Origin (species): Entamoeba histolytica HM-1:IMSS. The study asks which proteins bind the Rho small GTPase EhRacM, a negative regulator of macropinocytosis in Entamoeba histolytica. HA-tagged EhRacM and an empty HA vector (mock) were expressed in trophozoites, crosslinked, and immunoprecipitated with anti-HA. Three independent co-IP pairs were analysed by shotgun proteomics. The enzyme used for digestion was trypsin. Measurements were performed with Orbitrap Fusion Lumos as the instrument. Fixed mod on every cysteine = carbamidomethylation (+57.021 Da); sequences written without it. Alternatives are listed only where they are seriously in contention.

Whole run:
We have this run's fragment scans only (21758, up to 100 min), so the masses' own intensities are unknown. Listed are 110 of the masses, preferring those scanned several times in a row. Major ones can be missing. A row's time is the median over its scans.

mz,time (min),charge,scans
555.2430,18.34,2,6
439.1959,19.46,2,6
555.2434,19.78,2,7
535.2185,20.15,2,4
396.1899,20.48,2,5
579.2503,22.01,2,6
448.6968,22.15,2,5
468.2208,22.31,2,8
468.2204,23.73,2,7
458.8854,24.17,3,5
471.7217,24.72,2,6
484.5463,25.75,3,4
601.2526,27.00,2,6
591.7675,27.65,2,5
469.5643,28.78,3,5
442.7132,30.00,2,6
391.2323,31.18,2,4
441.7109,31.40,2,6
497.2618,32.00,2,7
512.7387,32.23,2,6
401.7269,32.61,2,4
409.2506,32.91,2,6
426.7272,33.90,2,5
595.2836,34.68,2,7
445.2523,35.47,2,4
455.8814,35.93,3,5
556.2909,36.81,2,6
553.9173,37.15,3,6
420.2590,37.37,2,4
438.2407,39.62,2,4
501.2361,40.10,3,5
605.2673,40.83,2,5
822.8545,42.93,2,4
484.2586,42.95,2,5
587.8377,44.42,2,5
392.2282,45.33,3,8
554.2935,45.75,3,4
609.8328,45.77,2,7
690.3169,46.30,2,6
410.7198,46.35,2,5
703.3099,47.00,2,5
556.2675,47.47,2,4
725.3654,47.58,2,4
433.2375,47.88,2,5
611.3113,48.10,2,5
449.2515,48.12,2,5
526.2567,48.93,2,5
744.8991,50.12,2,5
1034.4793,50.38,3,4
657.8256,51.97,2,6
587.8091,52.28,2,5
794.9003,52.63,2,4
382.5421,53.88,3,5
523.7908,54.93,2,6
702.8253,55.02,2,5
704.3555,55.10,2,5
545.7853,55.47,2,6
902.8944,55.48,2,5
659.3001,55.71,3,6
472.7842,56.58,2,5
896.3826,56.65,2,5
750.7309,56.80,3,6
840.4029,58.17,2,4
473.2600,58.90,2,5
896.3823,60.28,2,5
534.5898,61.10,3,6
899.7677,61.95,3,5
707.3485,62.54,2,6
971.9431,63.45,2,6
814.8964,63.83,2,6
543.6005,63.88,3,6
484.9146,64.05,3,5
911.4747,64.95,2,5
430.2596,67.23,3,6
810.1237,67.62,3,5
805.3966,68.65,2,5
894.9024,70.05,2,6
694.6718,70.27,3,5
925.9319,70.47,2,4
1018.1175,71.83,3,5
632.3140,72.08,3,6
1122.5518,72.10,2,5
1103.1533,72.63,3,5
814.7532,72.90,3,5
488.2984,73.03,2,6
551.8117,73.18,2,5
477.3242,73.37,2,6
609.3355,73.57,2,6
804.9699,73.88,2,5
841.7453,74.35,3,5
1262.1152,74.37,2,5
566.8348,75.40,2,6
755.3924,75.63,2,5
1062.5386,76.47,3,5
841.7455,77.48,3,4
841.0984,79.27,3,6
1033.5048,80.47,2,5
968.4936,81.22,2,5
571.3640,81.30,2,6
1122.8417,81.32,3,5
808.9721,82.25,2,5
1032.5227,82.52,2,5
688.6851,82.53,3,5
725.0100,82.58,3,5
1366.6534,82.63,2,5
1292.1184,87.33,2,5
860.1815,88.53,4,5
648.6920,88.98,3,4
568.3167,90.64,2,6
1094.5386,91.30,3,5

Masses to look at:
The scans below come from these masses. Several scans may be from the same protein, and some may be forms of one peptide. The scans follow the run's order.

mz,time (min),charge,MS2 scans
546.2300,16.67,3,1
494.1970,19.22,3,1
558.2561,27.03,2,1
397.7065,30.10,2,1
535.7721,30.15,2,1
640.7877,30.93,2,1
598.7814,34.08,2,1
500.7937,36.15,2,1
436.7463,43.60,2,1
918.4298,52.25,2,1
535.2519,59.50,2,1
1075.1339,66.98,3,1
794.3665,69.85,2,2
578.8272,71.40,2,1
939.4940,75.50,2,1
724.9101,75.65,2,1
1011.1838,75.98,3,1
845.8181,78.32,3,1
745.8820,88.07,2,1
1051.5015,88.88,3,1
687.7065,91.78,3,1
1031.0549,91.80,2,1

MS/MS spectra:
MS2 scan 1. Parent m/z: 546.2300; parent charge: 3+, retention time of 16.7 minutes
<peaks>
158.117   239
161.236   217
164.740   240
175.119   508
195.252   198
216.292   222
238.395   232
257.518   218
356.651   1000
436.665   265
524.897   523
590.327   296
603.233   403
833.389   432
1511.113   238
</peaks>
Ion assignments: 175.119 y1 +R; 590.327 y5; 603.233 b6; 833.389 y7-CH4SO; 524.897 precursor-CH4SO 3+
Candidate peptides: {"RGDCGGHCM(ox)TNISR": 0.60}

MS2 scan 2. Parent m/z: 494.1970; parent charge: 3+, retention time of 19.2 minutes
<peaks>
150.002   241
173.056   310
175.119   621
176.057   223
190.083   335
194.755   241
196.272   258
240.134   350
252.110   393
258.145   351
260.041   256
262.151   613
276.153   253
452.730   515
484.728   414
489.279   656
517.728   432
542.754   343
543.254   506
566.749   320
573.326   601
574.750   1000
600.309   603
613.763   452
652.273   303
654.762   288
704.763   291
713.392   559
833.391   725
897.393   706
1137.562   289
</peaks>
Ion assignments: 175.119 y1 +R; 262.151 y2 +S; 489.279 y4 +NI; 897.393 y7 +CM(ox)T; 517.728 y8 2+ +H; 574.750 y10 2+ +GG; 654.762 y11 2+ +C; 173.056 b2 +GD; 833.391 y7-CH4SO; 542.754 y10-CH4SO 2+; 252.110 internal GGH
Candidate peptides: {"GDCGGHCM(ox)TNISR": 0.99}

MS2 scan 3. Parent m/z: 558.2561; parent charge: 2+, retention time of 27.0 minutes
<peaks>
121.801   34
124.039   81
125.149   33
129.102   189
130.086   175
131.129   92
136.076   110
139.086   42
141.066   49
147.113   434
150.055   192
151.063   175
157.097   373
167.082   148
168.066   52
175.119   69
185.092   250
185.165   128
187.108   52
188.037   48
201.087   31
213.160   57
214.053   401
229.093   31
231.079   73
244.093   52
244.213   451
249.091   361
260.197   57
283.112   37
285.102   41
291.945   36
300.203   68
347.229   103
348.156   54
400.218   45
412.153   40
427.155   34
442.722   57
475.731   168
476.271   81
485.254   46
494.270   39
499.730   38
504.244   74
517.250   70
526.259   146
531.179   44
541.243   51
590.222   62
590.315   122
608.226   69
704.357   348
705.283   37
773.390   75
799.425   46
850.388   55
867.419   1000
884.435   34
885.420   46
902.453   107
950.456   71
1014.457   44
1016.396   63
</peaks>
Ion assignments: 147.113 y1 +K; 260.197 y2 +I; 347.229 y3 +S; 476.271 y4 +E; 590.315 y5 +N; 704.357 y6 +N; 867.419 y7 +Y; 1014.457 y8 +M(ox); 249.091 b2 +TM(ox); 412.153 b3 +Y; 129.102 y1-H2O; 130.086 y1-NH3; 850.388 y7-NH3; 950.456 y8-CH4SO; 185.092 b2-CH4SO; 231.079 b2-H2O; 348.156 b3-CH4SO; 705.283 b6-CH4SO; 526.259 precursor-CH4SO 2+; 136.076 immonium Y
Candidate peptides: {"TM(ox)YNNESIK": 0.99}

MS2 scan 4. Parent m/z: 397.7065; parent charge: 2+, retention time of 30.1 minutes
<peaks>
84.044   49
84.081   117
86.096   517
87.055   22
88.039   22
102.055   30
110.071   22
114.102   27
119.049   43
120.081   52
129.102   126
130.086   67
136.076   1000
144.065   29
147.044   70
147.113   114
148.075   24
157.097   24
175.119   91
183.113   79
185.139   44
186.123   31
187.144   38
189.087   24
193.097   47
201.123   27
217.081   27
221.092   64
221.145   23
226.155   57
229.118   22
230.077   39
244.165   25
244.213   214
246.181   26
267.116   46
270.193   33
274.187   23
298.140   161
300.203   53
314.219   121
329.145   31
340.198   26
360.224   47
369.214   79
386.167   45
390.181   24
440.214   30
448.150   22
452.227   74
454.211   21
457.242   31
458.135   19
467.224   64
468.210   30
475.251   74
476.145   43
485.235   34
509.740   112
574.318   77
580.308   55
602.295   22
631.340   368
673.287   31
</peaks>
Ion assignments: 147.113 y1 +K; 246.181 y2 +V; 360.224 y3 +N; 475.251 y4 +D; 574.318 y5 +V; 631.340 y6 +G; 221.092 b2 +YG; 129.102 y1-H2O; 130.086 y1-NH3; 457.242 y4-H2O; 193.097 a2; 329.145 internal VDN; 386.167 internal GVDN; 84.081 immonium K-NH3; 87.055 immonium N; 88.039 immonium D; 136.076 immonium Y
Candidate peptides: {"YGVDNVK": 0.99}

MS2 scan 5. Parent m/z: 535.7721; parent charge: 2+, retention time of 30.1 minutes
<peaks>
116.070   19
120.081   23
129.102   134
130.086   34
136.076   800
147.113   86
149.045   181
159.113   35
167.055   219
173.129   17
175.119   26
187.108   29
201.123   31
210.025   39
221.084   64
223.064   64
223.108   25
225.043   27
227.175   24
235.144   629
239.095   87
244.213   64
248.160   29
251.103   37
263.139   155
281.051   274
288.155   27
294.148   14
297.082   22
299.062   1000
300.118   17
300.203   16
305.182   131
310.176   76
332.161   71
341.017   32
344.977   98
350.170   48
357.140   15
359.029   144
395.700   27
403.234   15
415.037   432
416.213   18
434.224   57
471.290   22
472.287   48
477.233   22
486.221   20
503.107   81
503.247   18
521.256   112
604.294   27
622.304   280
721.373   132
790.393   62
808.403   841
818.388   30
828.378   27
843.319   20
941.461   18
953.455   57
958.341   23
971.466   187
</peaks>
Ion assignments: 147.113 y1 +K; 248.160 y2 +T; 305.182 y3 +G; 434.224 y4 +E; 521.256 y5 +S; 622.304 y6 +T; 721.373 y7 +V; 808.403 y8 +S; 971.466 y9 +Y; 263.139 b2 +VY; 350.170 b3 +S; 129.102 y1-H2O; 130.086 y1-NH3; 288.155 y3-NH3; 416.213 y4-H2O; 503.247 y5-H2O; 604.294 y6-H2O; 790.393 y8-H2O; 395.700 y8-H2O 2+; 953.455 y9-H2O; 477.233 y9-H2O 2+; 332.161 b3-H2O; 235.144 a2; 159.113 internal SV-CO; 173.129 internal VT-CO; 187.108 internal SV; 201.123 internal VT; 223.108 internal YS-CO; 251.103 internal YS; 136.076 immonium Y
Candidate peptides: {"VYSVTSEGTK": 0.99}

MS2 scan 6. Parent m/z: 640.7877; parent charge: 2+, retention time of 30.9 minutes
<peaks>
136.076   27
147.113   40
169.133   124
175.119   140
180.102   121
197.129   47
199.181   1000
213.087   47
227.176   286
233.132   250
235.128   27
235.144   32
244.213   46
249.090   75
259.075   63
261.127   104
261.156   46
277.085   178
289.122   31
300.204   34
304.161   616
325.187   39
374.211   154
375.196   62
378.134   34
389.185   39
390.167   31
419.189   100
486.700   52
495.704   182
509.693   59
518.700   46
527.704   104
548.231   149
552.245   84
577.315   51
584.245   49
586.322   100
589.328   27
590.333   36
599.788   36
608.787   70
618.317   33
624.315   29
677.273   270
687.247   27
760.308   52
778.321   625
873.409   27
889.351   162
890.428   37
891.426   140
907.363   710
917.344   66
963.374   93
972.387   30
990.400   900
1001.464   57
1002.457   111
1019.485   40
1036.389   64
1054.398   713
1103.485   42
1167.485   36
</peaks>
Ion assignments: 175.119 y1 +R; 304.161 y2 +E; 419.189 y3 +D; 548.231 y4 +E; 677.273 y5 +E; 778.321 y6 +T; 907.363 y7 +E; 1054.398 y8 +M(ox); 527.704 y8 2+; 1167.485 y9 +I; 584.245 y9 2+; 227.176 b2 +LI; 374.211 b3 +M(ox); 760.308 y6-H2O; 889.351 y7-H2O; 990.400 y8-CH4SO; 1036.389 y8-H2O; 495.704 y8-CH4SO 2+; 518.700 y8-H2O 2+; 1103.485 y9-CH4SO; 552.245 y9-CH4SO 2+; 199.181 a2; 608.787 precursor-CH4SO 2+; 233.132 internal IM(ox)-CO; 249.090 internal M(ox)E-CO; 259.075 internal M(ox)E-H2O; 261.127 internal IM(ox); 277.085 internal M(ox)E; 378.134 internal M(ox)ET; 390.167 internal IM(ox)E
Candidate peptides: {"LIM(ox)ETEEDER": 0.99}

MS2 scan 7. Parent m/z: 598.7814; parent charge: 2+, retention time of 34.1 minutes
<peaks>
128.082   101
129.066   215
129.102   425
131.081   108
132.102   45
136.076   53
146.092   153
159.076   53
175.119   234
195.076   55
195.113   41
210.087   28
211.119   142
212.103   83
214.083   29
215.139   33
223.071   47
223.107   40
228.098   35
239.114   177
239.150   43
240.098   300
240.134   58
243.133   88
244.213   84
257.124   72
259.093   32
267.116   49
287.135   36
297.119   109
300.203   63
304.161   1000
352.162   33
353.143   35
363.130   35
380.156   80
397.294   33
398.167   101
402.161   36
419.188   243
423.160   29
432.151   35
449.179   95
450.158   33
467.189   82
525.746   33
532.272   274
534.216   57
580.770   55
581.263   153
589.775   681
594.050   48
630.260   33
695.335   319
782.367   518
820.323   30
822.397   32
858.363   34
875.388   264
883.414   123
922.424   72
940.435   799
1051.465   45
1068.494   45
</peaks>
Ion assignments: 175.119 y1 +R; 304.161 y2 +E; 419.188 y3 +D; 532.272 y4 +I; 695.335 y5 +Y; 782.367 y6 +S; 883.414 y7 +T; 940.435 y8 +G; 1068.494 y9 +Q; 257.124 b2 +QQ; 287.135 y2-NH3; 402.161 y3-NH3; 922.424 y8-H2O; 1051.465 y9-NH3; 525.746 y9-H2O 2+; 239.114 b2-H2O; 240.098 b2-NH3; 297.119 b3-NH3; 398.167 b4-NH3; 875.388 b8-H2O; 589.775 precursor-H2O 2+; 131.081 internal GT-CO; 159.076 internal GT; 136.076 immonium Y
Candidate peptides: {"QQGTSYIDER": 0.99}

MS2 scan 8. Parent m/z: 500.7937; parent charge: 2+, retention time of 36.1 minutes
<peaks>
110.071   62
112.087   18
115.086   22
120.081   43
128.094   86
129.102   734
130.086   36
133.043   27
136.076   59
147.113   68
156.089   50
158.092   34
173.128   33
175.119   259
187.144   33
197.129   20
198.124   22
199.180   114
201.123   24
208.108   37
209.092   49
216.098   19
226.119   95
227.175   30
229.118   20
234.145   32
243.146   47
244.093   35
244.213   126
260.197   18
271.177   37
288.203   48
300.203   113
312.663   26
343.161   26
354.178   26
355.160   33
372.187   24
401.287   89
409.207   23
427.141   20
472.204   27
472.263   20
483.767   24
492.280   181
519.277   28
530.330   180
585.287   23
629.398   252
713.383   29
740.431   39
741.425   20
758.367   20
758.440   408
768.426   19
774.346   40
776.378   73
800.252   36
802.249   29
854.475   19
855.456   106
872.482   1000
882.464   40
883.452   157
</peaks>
Ion assignments: 175.119 y1 +R; 288.203 y2 +I; 401.287 y3 +L; 530.330 y4 +E; 629.398 y5 +V; 758.440 y6 +E; 872.482 y7 +N; 243.146 b2 +KN; 372.187 b3 +E; 713.383 b6 +VEL; 158.092 y1-NH3; 271.177 y2-NH3; 740.431 y6-H2O; 854.475 y7-H2O; 855.456 y7-NH3; 226.119 b2-NH3; 354.178 b3-H2O; 355.160 b3-NH3; 492.280 precursor-NH3 2+; 199.180 internal LI-CO; 201.123 internal EV-CO; 216.098 internal NE-CO; 227.175 internal LI; 229.118 internal EV; 244.093 internal NE; 343.161 internal NEV; 472.204 internal NEVE; 112.087 immonium R-NH3
Candidate peptides: {"KNEVELIR": 0.99}

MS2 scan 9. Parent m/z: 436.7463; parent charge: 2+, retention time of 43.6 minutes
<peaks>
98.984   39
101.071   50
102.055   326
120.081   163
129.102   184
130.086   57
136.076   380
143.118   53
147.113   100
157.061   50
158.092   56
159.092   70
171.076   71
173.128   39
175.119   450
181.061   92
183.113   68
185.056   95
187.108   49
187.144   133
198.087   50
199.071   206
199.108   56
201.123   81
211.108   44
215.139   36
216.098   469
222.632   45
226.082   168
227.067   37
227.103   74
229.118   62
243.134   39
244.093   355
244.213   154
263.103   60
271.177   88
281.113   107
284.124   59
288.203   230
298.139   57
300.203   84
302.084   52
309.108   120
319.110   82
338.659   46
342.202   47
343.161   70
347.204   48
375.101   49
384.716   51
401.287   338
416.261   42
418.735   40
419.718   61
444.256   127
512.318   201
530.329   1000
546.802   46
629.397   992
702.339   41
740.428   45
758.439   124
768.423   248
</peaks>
Compared with scan 8, the neutral mass is about 128.09 Da lighter. Shared peaks include that scan's y1, y2, y3, y4, y5 and y6. Moved by the same mass: scan 8's b3 to 244.093 (b2 here).
Ion assignments: 175.119 y1 +R; 288.203 y2 +I; 401.287 y3 +L; 530.329 y4 +E; 629.397 y5 +V; 758.439 y6 +E; 244.093 b2 +NE; 343.161 b3 +V; 158.092 y1-NH3; 271.177 y2-NH3; 512.318 y4-H2O; 740.428 y6-H2O; 226.082 b2-H2O; 227.067 b2-NH3; 216.098 a2; 201.123 internal EV-CO; 211.108 internal EV-H2O; 215.139 internal EL-CO; 229.118 internal EV; 243.134 internal EL; 342.202 internal VEL; 102.055 immonium E
Candidate peptides: {"NEVELIR": 0.99}

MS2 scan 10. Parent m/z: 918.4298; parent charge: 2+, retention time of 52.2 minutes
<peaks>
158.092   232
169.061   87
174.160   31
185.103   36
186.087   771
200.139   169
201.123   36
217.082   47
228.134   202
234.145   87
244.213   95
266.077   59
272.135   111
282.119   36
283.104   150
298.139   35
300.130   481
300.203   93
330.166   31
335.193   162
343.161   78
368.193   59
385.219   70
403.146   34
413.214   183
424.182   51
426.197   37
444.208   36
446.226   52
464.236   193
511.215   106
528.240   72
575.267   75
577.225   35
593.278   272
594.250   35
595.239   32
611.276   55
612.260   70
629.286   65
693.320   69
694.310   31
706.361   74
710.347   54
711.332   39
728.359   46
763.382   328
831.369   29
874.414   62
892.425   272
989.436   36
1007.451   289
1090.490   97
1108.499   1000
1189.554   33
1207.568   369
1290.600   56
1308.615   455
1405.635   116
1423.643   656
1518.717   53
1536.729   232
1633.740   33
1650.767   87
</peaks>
Ion assignments: 234.145 y2 +SK; 335.193 y3 +T; 464.236 y4 +E; 593.278 y5 +E; 706.361 y6 +I; 763.382 y7 +G; 892.425 y8 +E; 1007.451 y9 +D; 1108.499 y10 +T; 1207.568 y11 +V; 1308.615 y12 +T; 1423.643 y13 +D; 1536.729 y14 +L; 1650.767 y15 +N; 186.087 b2 +NA; 300.130 b3 +N; 413.214 b4 +L; 528.240 b5 +D; 629.286 b6 +T; 728.359 b7 +V; 446.226 y4-H2O; 575.267 y5-H2O; 874.414 y8-H2O; 989.436 y9-H2O; 1090.490 y10-H2O; 1189.554 y11-H2O; 1290.600 y12-H2O; 1405.635 y13-H2O; 1518.717 y14-H2O; 1633.740 y15-NH3; 169.061 b2-NH3; 282.119 b3-H2O; 283.104 b3-NH3; 511.215 b5-NH3; 611.276 b6-H2O; 612.260 b6-NH3; 710.347 b7-H2O; 711.332 b7-NH3; 158.092 a2; 272.135 a3; 385.219 a4; 200.139 internal NL-CO; 201.123 internal TV; 217.082 internal DT; 228.134 internal NL; 330.166 internal LDT; 343.161 internal NLD; 403.146 internal TDEG; 444.208 internal NLDT
Candidate peptides: {"NANLDTVTDEGIEETSK": 0.99}

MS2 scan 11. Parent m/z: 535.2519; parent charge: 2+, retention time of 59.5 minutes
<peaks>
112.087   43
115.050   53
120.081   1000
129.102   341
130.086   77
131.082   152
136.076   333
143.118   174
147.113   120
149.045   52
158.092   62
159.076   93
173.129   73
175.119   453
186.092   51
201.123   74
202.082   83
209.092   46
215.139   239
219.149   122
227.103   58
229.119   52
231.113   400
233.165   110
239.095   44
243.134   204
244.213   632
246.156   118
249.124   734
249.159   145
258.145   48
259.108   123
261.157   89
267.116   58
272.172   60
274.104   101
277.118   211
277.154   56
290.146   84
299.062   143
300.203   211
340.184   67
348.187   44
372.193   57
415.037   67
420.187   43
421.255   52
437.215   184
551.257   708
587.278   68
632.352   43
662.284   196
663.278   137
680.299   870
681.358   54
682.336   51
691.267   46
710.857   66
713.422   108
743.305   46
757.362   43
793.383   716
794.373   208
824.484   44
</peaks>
Ion assignments: 175.119 y1 +R; 290.146 y2 +D; 437.215 y3 +F; 551.257 y4 +N; 680.299 y5 +E; 793.383 y6 +L; 277.118 b2 +EF; 158.092 y1-NH3; 420.187 y3-NH3; 662.284 y5-H2O; 663.278 y5-NH3; 259.108 b2-H2O; 372.193 b3-H2O; 249.124 a2; 215.139 internal LE-CO; 243.134 internal LE; 112.087 immonium R-NH3; 120.081 immonium F
Candidate peptides: {"EFLENFDR": 0.99}

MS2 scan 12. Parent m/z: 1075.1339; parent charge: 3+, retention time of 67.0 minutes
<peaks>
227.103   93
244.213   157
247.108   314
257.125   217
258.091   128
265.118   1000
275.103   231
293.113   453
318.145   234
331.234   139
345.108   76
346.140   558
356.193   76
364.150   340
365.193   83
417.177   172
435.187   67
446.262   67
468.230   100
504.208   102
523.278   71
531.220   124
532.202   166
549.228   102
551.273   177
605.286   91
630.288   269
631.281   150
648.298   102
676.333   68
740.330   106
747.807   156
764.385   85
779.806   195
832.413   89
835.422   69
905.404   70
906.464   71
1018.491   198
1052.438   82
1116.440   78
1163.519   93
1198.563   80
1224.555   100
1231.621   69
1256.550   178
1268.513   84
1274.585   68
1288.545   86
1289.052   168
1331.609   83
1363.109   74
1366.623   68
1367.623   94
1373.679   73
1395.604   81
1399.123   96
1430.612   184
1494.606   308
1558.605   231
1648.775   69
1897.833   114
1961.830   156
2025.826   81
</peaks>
Ion assignments: 331.234 y3 +IAK; 446.262 y4 +D; 740.330 y6 +MM(diox); 1116.440 y9 +M(ox)ND; 1558.605 y13; 779.806 y13 2+; 2025.826 y17; 1288.545 y21 2+; 1430.612 y24 2+ +ANV; 293.113 b2 +EY; 364.150 b3 +A; 435.187 b4 +A; 549.228 b5 +N; 648.298 b6 +V; 1198.563 b10; 1052.438 y9-CH4SO; 1268.513 y11-CH4SO; 747.807 y13-CH4SO 2+; 1961.830 y17-CH4SO; 1256.550 y21-CH4SO 2+; 275.103 b2-H2O; 346.140 b3-H2O; 417.177 b4-H2O; 531.220 b5-H2O; 532.202 b5-NH3; 630.288 b6-H2O; 1494.606 b25-H2O 2+; 265.118 a2; 227.103 internal PE; 257.125 internal AAN; 258.091 internal PC; 356.193 internal AANV; 365.193 internal NIH; 468.230 internal PCPL; 551.273 internal WNIH; 1289.052 y21 2+ M+1
Candidate peptides: {"EYAANVWNIHPCPLPETDM(ox)NDMM(diox)DIAK": 0.20, "EYAANVWNIHPCPLPETDM(ox)NDM(diox)MDIAK": 0.20}
Too few site-determining ions to place the modification firmly.

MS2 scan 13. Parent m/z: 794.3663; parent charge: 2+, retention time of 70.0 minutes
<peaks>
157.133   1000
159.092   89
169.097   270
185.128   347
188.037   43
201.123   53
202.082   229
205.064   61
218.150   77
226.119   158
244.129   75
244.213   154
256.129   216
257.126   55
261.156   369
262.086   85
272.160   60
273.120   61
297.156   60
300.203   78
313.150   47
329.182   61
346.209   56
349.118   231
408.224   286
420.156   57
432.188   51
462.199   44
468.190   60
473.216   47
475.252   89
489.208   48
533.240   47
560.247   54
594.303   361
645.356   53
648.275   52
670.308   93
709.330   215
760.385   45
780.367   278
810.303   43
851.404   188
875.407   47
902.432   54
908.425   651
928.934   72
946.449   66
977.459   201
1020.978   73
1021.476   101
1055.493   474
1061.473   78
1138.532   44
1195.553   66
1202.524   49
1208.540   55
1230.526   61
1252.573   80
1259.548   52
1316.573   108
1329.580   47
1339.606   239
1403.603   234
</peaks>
Ion assignments: 261.156 y2 +NK; 408.224 y3 +F; 594.303 y4 +W; 709.330 y5 +D; 780.367 y6 +A; 851.404 y7 +A; 908.425 y8 +G; 1055.493 y9 +F; 1202.524 y10 +M(ox); 1259.548 y11 +G; 1316.573 y12 +G; 1403.603 y13 +S; 185.128 b2 +AI; 272.160 b3 +S; 329.182 b4 +G; 533.240 b6 +GM(ox); 244.129 y2-NH3; 1138.532 y10-CH4SO; 1195.553 y11-CH4SO; 1252.573 y12-CH4SO; 1339.606 y13-CH4SO; 157.133 a2; 201.123 internal IS; 202.082 internal SGG; 205.064 internal GM(ox); 262.086 internal GGM(ox); 349.118 internal SGGM(ox); 159.092 immonium W
Candidate peptides: {"AISGGM(ox)FGAADWFNK": 0.99}

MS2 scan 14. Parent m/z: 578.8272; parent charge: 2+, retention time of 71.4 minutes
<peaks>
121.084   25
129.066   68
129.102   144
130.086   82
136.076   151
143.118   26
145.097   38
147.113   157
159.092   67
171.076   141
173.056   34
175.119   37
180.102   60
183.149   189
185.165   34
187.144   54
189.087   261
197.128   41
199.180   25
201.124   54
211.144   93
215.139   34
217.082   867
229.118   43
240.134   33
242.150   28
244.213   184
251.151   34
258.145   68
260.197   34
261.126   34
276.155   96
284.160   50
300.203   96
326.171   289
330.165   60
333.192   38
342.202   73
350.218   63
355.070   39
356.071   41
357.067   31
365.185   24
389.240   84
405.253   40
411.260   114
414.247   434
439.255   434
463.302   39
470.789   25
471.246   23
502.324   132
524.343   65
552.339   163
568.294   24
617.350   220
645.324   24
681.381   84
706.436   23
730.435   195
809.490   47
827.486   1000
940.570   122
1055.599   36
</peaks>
Ion assignments: 147.113 y1 +K; 276.155 y2 +E; 389.240 y3 +I; 502.324 y4 +L; 617.350 y5 +D; 730.435 y6 +I; 827.486 y7 +P; 414.247 y7 2+; 940.570 y8 +L; 470.789 y8 2+; 1055.599 y9 +D; 217.082 b2 +TD; 330.165 b3 +L; 129.102 y1-H2O; 130.086 y1-NH3; 258.145 y2-H2O; 189.087 a2; 183.149 internal LP-CO; 201.124 internal DL-CO; 211.144 internal LP; 229.118 internal DL; 326.171 internal DLP; 342.202 internal IDL; 439.255 internal DLPI; 471.246 internal DLIE; 552.339 internal PIDLI; 681.381 internal PIDLIE
Candidate peptides: {"TDLPIDLIEK": 0.99}

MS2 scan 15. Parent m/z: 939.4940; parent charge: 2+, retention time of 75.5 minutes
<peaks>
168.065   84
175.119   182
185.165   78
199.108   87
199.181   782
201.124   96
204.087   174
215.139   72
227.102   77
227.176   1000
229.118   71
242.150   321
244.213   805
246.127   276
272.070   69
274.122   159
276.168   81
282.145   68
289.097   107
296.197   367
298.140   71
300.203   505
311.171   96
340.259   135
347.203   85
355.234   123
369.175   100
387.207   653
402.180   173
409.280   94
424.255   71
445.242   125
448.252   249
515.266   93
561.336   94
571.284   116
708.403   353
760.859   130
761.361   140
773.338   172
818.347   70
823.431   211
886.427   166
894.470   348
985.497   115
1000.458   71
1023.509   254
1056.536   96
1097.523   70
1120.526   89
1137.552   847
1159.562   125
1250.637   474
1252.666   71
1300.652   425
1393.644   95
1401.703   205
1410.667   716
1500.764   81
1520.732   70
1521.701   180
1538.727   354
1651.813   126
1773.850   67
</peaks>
Ion assignments: 175.119 y1 +R; 276.168 y2 +T; 347.203 y3 +A; 448.252 y4 +T; 561.336 y5 +I; 708.403 y6 +F; 823.431 y7 +D; 894.470 y8 +A; 1023.509 y9 +E; 1137.552 y10 +N; 1250.637 y11 +I; 1410.667 y12 +C; 1538.727 y13 +Q; 1651.813 y14 +I; 227.176 b2 +IL; 340.259 b3 +I; 1120.526 y10-NH3; 1393.644 y12-NH3; 1521.701 y13-NH3; 760.859 y13-H2O 2+; 199.181 a2; 215.139 internal IT; 242.150 internal IQ; 246.127 internal CI-CO; 274.122 internal CI; 289.097 internal QC; 355.234 internal LIQ; 402.180 internal IQC; 515.266 internal LIQC; 761.361 y13-H2O 2+ M+1
Candidate peptides: {"ILIQCINEADFITATR": 0.99}
Probably co-isolated: LICIPTTSGTGSEVTPFAVISDHETGK, charge 3, m/z 939.80; its peaks: 387.207 b3; 571.284 y5; 773.338 y7; 886.427 y8; 985.497 y9; 1056.536 y10; 1300.652 y12; 1401.703 y13; 1500.764 y14

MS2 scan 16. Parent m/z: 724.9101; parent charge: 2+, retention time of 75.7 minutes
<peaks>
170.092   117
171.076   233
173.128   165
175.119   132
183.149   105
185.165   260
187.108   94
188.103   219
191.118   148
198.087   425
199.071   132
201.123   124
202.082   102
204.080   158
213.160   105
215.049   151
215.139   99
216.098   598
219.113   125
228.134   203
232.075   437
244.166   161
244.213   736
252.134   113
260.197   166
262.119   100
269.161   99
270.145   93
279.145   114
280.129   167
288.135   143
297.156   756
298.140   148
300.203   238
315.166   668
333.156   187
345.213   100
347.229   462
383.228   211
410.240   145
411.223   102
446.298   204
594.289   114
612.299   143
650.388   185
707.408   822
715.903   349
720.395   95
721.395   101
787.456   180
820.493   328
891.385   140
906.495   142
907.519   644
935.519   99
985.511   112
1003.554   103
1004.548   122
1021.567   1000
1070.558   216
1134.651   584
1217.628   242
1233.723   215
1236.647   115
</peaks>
Ion assignments: 260.197 y2 +LK; 347.229 y3 +S; 446.298 y4 +V; 650.388 y6 +GF; 707.408 y7 +G; 820.493 y8 +L; 907.519 y9 +S; 1021.567 y10 +N; 1134.651 y11 +I; 1233.723 y12 +V; 216.098 b2 +QS; 315.166 b3 +V; 1003.554 y10-H2O; 1004.548 y10-NH3; 198.087 b2-H2O; 199.071 b2-NH3; 297.156 b3-H2O; 298.140 b3-NH3; 410.240 b4-H2O; 411.223 b4-NH3; 612.299 b6-NH3; 985.511 b10-H2O; 188.103 a2; 715.903 precursor-H2O 2+; 173.128 internal SL-CO; 185.165 internal VI-CO; 187.108 internal SV; 201.123 internal SL; 202.082 internal NS; 213.160 internal VI; 228.134 internal IN; 262.119 internal GGF
Candidate peptides: {"QSVINSLGGFVSLK": 0.99}

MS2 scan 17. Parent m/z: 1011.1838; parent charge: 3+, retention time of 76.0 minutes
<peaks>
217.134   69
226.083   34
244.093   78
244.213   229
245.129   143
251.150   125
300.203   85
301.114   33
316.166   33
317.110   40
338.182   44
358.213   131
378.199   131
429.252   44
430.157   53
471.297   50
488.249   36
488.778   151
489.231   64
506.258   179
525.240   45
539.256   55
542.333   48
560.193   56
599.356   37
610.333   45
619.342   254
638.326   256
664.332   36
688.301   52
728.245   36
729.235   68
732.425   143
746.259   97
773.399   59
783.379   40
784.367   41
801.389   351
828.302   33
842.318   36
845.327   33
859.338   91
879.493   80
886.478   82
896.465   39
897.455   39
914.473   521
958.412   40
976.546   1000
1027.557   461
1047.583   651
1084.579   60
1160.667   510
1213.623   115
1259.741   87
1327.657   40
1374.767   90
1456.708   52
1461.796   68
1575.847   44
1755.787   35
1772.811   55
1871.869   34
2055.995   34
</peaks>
Ion assignments: 378.199 y4; 506.258 y5 +Q; 619.342 y6 +I; 732.425 y7 +I; 879.493 y8 +F; 976.546 y9 +P; 488.778 y9 2+; 1047.583 y10 +A; 1160.667 y11 +I; 1259.741 y12 +V; 1374.767 y13 +D; 1461.796 y14 +S; 1575.847 y15 +N; 251.150 b2 +IH; 338.182 b3 +S; 539.256 b5 +SN; 638.326 b6 +V; 801.389 b7 +Y; 914.473 b8 +I; 1027.557 b9 +I; 1084.579 b10 +G; 1213.623 b11 +E; 1327.657 b12 +N; 664.332 b12 2+; 1456.708 b13 +E; 1772.811 b16 +NSD; 1871.869 b17 +V; 2055.995 b19 +IA; 488.249 y5-H2O; 489.231 y5-NH3; 783.379 b7-H2O; 784.367 b7-NH3; 896.465 b8-H2O; 897.455 b8-NH3; 1755.787 b16-NH3; 610.333 a6; 773.399 a7; 886.478 a8; 217.134 internal PF-CO; 226.083 internal EN-H2O; 244.093 internal EN; 245.129 internal PF; 301.114 internal GEN; 316.166 internal APF; 317.110 internal NSD; 358.213 internal PFI; 429.252 internal IAPF; 430.157 internal GENE; 471.297 internal PFII; 599.356 internal PFIIQ
Candidate peptides: {"IHSSNVYIIGENENSDVIAPFIIQSGSK": 0.99}

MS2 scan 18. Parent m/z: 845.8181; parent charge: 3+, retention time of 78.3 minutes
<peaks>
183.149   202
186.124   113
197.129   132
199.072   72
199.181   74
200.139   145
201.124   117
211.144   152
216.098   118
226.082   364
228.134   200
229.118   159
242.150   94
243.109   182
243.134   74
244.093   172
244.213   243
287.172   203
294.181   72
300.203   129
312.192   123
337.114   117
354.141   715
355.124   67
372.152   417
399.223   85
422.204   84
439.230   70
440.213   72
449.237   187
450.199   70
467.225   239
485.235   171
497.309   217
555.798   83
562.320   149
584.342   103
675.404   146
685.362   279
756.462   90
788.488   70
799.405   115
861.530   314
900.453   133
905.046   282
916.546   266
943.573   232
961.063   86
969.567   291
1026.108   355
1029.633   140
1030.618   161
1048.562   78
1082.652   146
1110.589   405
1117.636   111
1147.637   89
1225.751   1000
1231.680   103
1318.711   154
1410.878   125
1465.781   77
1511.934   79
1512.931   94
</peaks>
Ion assignments: 449.237 y4; 562.320 y5 +L; 675.404 y6 +I; 788.488 y7 +I; 916.546 y9 +GA; 1029.633 y10 +I; 1225.751 y12 +PV; 1410.878 y14 +GK; 756.462 y15 2+ +T; 861.530 y17 2+ +PI; 905.046 y18 2+ +S; 969.567 y19 2+ +E; 1026.108 y20 2+ +L; 1082.652 y21 2+ +L; 244.093 b2 +EN; 372.152 b3 +Q; 485.235 b4 +L; 961.063 y19-NH3 2+; 226.082 b2-H2O; 354.141 b3-H2O; 355.124 b3-NH3; 467.225 b4-H2O; 216.098 a2; 183.149 internal PI-CO; 186.124 internal GK; 197.129 internal PV; 201.124 internal LS; 211.144 internal PI; 242.150 internal QL; 243.109 internal NQ; 243.134 internal LE; 287.172 internal TGK; 294.181 internal PIT-H2O; 312.192 internal PIT; 399.223 internal SPIT; 497.309 internal PITGK
Candidate peptides: {"ENQLLESPITGKPVIGAIILSSQK": 0.99}

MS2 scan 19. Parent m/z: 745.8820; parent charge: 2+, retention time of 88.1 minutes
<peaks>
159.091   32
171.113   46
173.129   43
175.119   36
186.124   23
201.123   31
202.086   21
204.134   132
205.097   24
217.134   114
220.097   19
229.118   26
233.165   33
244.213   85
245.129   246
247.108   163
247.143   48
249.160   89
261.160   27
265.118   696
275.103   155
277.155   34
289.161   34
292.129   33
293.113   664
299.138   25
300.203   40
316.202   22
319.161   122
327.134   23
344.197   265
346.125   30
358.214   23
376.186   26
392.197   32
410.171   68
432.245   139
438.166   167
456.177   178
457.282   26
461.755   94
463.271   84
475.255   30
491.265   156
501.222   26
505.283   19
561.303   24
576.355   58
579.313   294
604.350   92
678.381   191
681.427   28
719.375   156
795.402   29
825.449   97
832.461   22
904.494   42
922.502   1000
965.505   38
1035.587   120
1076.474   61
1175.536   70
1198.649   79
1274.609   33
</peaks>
Ion assignments: 204.134 y2 +GK; 319.161 y3 +D; 432.245 y4 +L; 579.313 y5 +F; 678.381 y6 +V; 825.449 y7 +F; 922.502 y8 +P; 461.755 y8 2+; 1035.587 y9 +L; 1198.649 y10 +Y; 293.113 b2 +EY; 456.177 b3 +Y; 186.124 y2-H2O; 561.303 y5-H2O; 904.494 y8-H2O; 275.103 b2-H2O; 438.166 b3-H2O; 265.118 a2; 201.123 internal LD-CO; 217.134 internal PF-CO; 229.118 internal LD; 233.165 internal FL-CO; 245.129 internal PF; 247.143 internal FV; 249.160 internal YL-CO; 261.160 internal FL; 277.155 internal YL; 299.138 internal YY-CO; 327.134 internal YY; 344.197 internal PFV; 358.214 internal LPF; 376.186 internal FLD; 457.282 internal LPFV; 475.255 internal VFLD; 491.265 internal PFVF; 604.350 internal PFVFL; 719.375 internal PFVFLD
Candidate peptides: {"EYYLPFVFLDGK": 0.99}

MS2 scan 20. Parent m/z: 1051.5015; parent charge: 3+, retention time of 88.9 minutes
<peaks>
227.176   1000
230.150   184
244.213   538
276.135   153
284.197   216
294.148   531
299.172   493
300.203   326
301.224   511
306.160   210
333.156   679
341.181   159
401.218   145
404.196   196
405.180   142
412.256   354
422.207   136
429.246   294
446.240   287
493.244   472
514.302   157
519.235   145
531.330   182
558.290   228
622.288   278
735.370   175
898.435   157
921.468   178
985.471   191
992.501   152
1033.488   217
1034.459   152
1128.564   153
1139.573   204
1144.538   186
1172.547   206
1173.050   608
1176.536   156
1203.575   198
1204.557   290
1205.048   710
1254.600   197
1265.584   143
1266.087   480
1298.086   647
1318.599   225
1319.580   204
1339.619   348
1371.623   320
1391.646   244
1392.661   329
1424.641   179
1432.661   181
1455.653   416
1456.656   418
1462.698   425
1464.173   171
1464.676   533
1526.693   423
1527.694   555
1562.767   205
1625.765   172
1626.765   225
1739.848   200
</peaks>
Ion assignments: 294.148 y2 +M(ox)K; 422.207 y3 +Q; 493.244 y4 +A; 622.288 y5 +E; 735.370 y6 +L; 898.435 y7 +Y; 985.471 y8 +S; 1203.575 y10 +FA; 1318.599 y11 +D; 1455.653 y12 +H; 1526.693 y13 +A; 1625.765 y14 +V; 1204.557 y21 2+; 227.176 b2 +LI; 284.197 b3 +G; 412.256 b4 +Q; 230.150 y2-CH4SO; 276.135 y2-H2O; 404.196 y3-H2O; 405.180 y3-NH3; 429.246 y4-CH4SO; 558.290 y5-CH4SO; 921.468 y8-CH4SO; 992.501 y9-CH4SO; 1139.573 y10-CH4SO; 1254.600 y11-CH4SO; 1462.698 y13-CH4SO; 1172.547 y21-CH4SO 2+; 299.172 internal IGQ; 333.156 internal GQF; 446.240 internal IGQF; 519.235 internal GQFW; 1205.048 y21 2+ M+1; 1456.656 y12 M+1; 1527.694 y13 M+1; 1626.765 y14 M+1
Candidate peptides: {"LIGQFWGGNDYYLVAHDFASYLEAQM(ox)K": 0.99}

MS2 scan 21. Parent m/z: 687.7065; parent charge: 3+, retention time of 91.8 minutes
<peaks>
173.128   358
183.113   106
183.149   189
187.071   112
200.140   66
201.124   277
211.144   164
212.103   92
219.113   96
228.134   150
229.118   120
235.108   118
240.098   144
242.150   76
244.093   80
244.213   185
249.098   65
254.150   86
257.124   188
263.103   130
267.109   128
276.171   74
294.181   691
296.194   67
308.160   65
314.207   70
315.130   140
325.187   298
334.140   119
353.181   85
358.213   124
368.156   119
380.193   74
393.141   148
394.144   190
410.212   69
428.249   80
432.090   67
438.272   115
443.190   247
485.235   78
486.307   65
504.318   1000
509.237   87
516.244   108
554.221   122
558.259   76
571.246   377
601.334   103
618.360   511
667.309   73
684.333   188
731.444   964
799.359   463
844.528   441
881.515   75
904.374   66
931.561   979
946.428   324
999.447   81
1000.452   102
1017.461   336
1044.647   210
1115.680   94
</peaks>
Ion assignments: 294.181 y2 +FK; 504.318 y4 +PI; 618.360 y5 +N; 731.444 y6 +L; 844.528 y7 +L; 931.561 y8 +S; 1044.647 y9 +L; 1115.680 y10 +A; 187.071 b2 +AD; 315.130 b3 +Q; 443.190 b4 +Q; 571.246 b5 +Q; 684.333 b6 +I; 799.359 b7 +D; 946.428 b8 +F; 1017.461 b9 +A; 276.171 y2-H2O; 486.307 y4-H2O; 601.334 y5-NH3; 554.221 b5-NH3; 667.309 b6-NH3; 999.447 b9-H2O; 173.128 internal LS-CO; 183.113 internal LS-H2O; 183.149 internal PI-CO; 200.140 internal LN-CO; 201.124 internal LS; 211.144 internal PI; 212.103 internal NP; 219.113 internal FA; 228.134 internal LN; 229.118 internal ID; 235.108 internal DF-CO; 242.150 internal QI; 244.093 internal DQ; 257.124 internal QQ; 263.103 internal DF; 296.194 internal LSL-H2O; 314.207 internal LSL; 325.187 internal LNP; 334.140 internal DFA; 358.213 internal PIF; 428.249 internal SLLN; 438.272 internal LLNP; 485.235 internal QQID; 1000.452 b9-H2O M+1
Candidate peptides: {"ADQQQIDFALSLLNPIFK": 0.99}

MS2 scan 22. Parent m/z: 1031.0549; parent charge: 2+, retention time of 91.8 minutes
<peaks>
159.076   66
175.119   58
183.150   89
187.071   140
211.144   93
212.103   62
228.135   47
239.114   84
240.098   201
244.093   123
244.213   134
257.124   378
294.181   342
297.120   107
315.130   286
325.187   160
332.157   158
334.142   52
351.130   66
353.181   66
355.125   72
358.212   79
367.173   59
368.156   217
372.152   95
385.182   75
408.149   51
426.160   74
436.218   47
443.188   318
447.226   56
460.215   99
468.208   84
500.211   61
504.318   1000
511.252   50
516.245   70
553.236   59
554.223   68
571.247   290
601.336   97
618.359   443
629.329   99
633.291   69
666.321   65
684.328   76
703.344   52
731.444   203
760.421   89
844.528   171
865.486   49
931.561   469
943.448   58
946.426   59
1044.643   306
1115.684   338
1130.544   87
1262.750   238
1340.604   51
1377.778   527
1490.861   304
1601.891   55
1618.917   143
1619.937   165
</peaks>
The same neutral mass as scan 21, at another charge and at about the same time. Shared peaks include that scan's y2, y4, y5, y6, y7, y8, y9 and y10.
Ion assignments: 294.181 y2 +FK; 504.318 y4 +PI; 618.359 y5 +N; 731.444 y6 +L; 844.528 y7 +L; 931.561 y8 +S; 1044.643 y9 +L; 1115.684 y10 +A; 1262.750 y11 +F; 1377.778 y12 +D; 1490.861 y13 +I; 1618.917 y14 +Q; 187.071 b2 +AD; 315.130 b3 +Q; 443.188 b4 +Q; 571.247 b5 +Q; 684.328 b6 +I; 946.426 b8 +DF; 1130.544 b10 +AL; 601.336 y5-NH3; 1601.891 y14-NH3; 865.486 y15-NH3 2+; 297.120 b3-H2O; 426.160 b4-NH3; 553.236 b5-H2O; 554.223 b5-NH3; 666.321 b6-H2O; 159.076 a2; 183.150 internal PI-CO; 211.144 internal PI; 212.103 internal NP; 228.135 internal LN; 244.093 internal DQ; 257.124 internal QQ; 325.187 internal LNP; 334.142 internal DFA; 358.212 internal PIF; 372.152 internal DQQ; 385.182 internal QQQ; 447.226 internal IDFA; 500.211 internal DQQQ
Candidate peptides: {"ADQQQIDFALSLLNPIFK": 0.99}

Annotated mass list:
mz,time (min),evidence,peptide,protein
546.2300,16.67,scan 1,RGDCGGHCM(ox)TNISR (uncertain),"VWFA domain-containing protein (C4M5B4), if the peptide is right"
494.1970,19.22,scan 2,GDCGGHCM(ox)TNISR,VWFA domain-containing protein (C4M5B4)
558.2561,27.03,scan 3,TM(ox)YNNESIK,VWFA domain-containing protein (C4M5B4)
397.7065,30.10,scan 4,YGVDNVK,VWFA domain-containing protein (C4M5B4)
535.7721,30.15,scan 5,VYSVTSEGTK,VWFA domain-containing protein (C4M5B4)
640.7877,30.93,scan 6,LIM(ox)ETEEDER,VWFA domain-containing protein (C4M5B4)
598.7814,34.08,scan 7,QQGTSYIDER,"Alpha-1,4 glucan phosphorylase (C4LWJ2)"
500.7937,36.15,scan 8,KNEVELIR,"Alpha-1,4 glucan phosphorylase (C4LWJ2)"
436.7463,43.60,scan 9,NEVELIR,"Alpha-1,4 glucan phosphorylase (C4LWJ2)"
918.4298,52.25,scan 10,NANLDTVTDEGIEETSK,VWFA domain-containing protein (C4M5B4)
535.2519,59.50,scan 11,EFLENFDR,VWFA domain-containing protein (C4M5B4)
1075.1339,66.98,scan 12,EYAANVWNIHPCPLPETDM(ox)NDMM(diox)DIAK (only a guess),"Alpha-1,4 glucan phosphorylase (C4LWJ2), if the peptide is right"
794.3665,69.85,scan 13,AISGGM(ox)FGAADWFNK,"Alpha-1,4 glucan phosphorylase (C4LWJ2)"
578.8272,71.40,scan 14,TDLPIDLIEK,VWFA domain-containing protein (C4M5B4)
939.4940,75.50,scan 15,ILIQCINEADFITATR,VWFA domain-containing protein (C4M5B4)
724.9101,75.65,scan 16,QSVINSLGGFVSLK,VWFA domain-containing protein (C4M5B4)
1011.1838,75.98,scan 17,IHSSNVYIIGENENSDVIAPFIIQSGSK,VWFA domain-containing protein (C4M5B4)
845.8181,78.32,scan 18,ENQLLESPITGKPVIGAIILSSQK,VWFA domain-containing protein (C4M5B4)
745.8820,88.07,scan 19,EYYLPFVFLDGK,VWFA domain-containing protein (C4M5B4)
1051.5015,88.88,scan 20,LIGQFWGGNDYYLVAHDFASYLEAQM(ox)K,"Alpha-1,4 glucan phosphorylase (C4LWJ2)"
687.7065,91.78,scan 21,ADQQQIDFALSLLNPIFK,VWFA domain-containing protein (C4M5B4)
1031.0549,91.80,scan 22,ADQQQIDFALSLLNPIFK,VWFA domain-containing protein (C4M5B4)

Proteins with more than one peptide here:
- Scans 2, 3, 4, 5, 6, 10, 11, 14, 15, 16, 17, 18, 19, 21 and 22: 14 peptides of VWFA domain-containing protein (EHI_081290, C4M5B4). These scans cover residues 38-44, 69-81, 116-163, 176-183, 204-212, 237-252, 311-327, 381-394, 398-421, 596-625 and 648-657 of its 713 residues. Scan 1 may belong here too.
- Scans 7, 8, 9, 13 and 20: 5 peptides of Alpha-1,4 glucan phosphorylase (EHI_096830, C4LWJ2). These scans cover residues 752-769 and 776-817 of its 884 residues. Scan 12 may belong here too.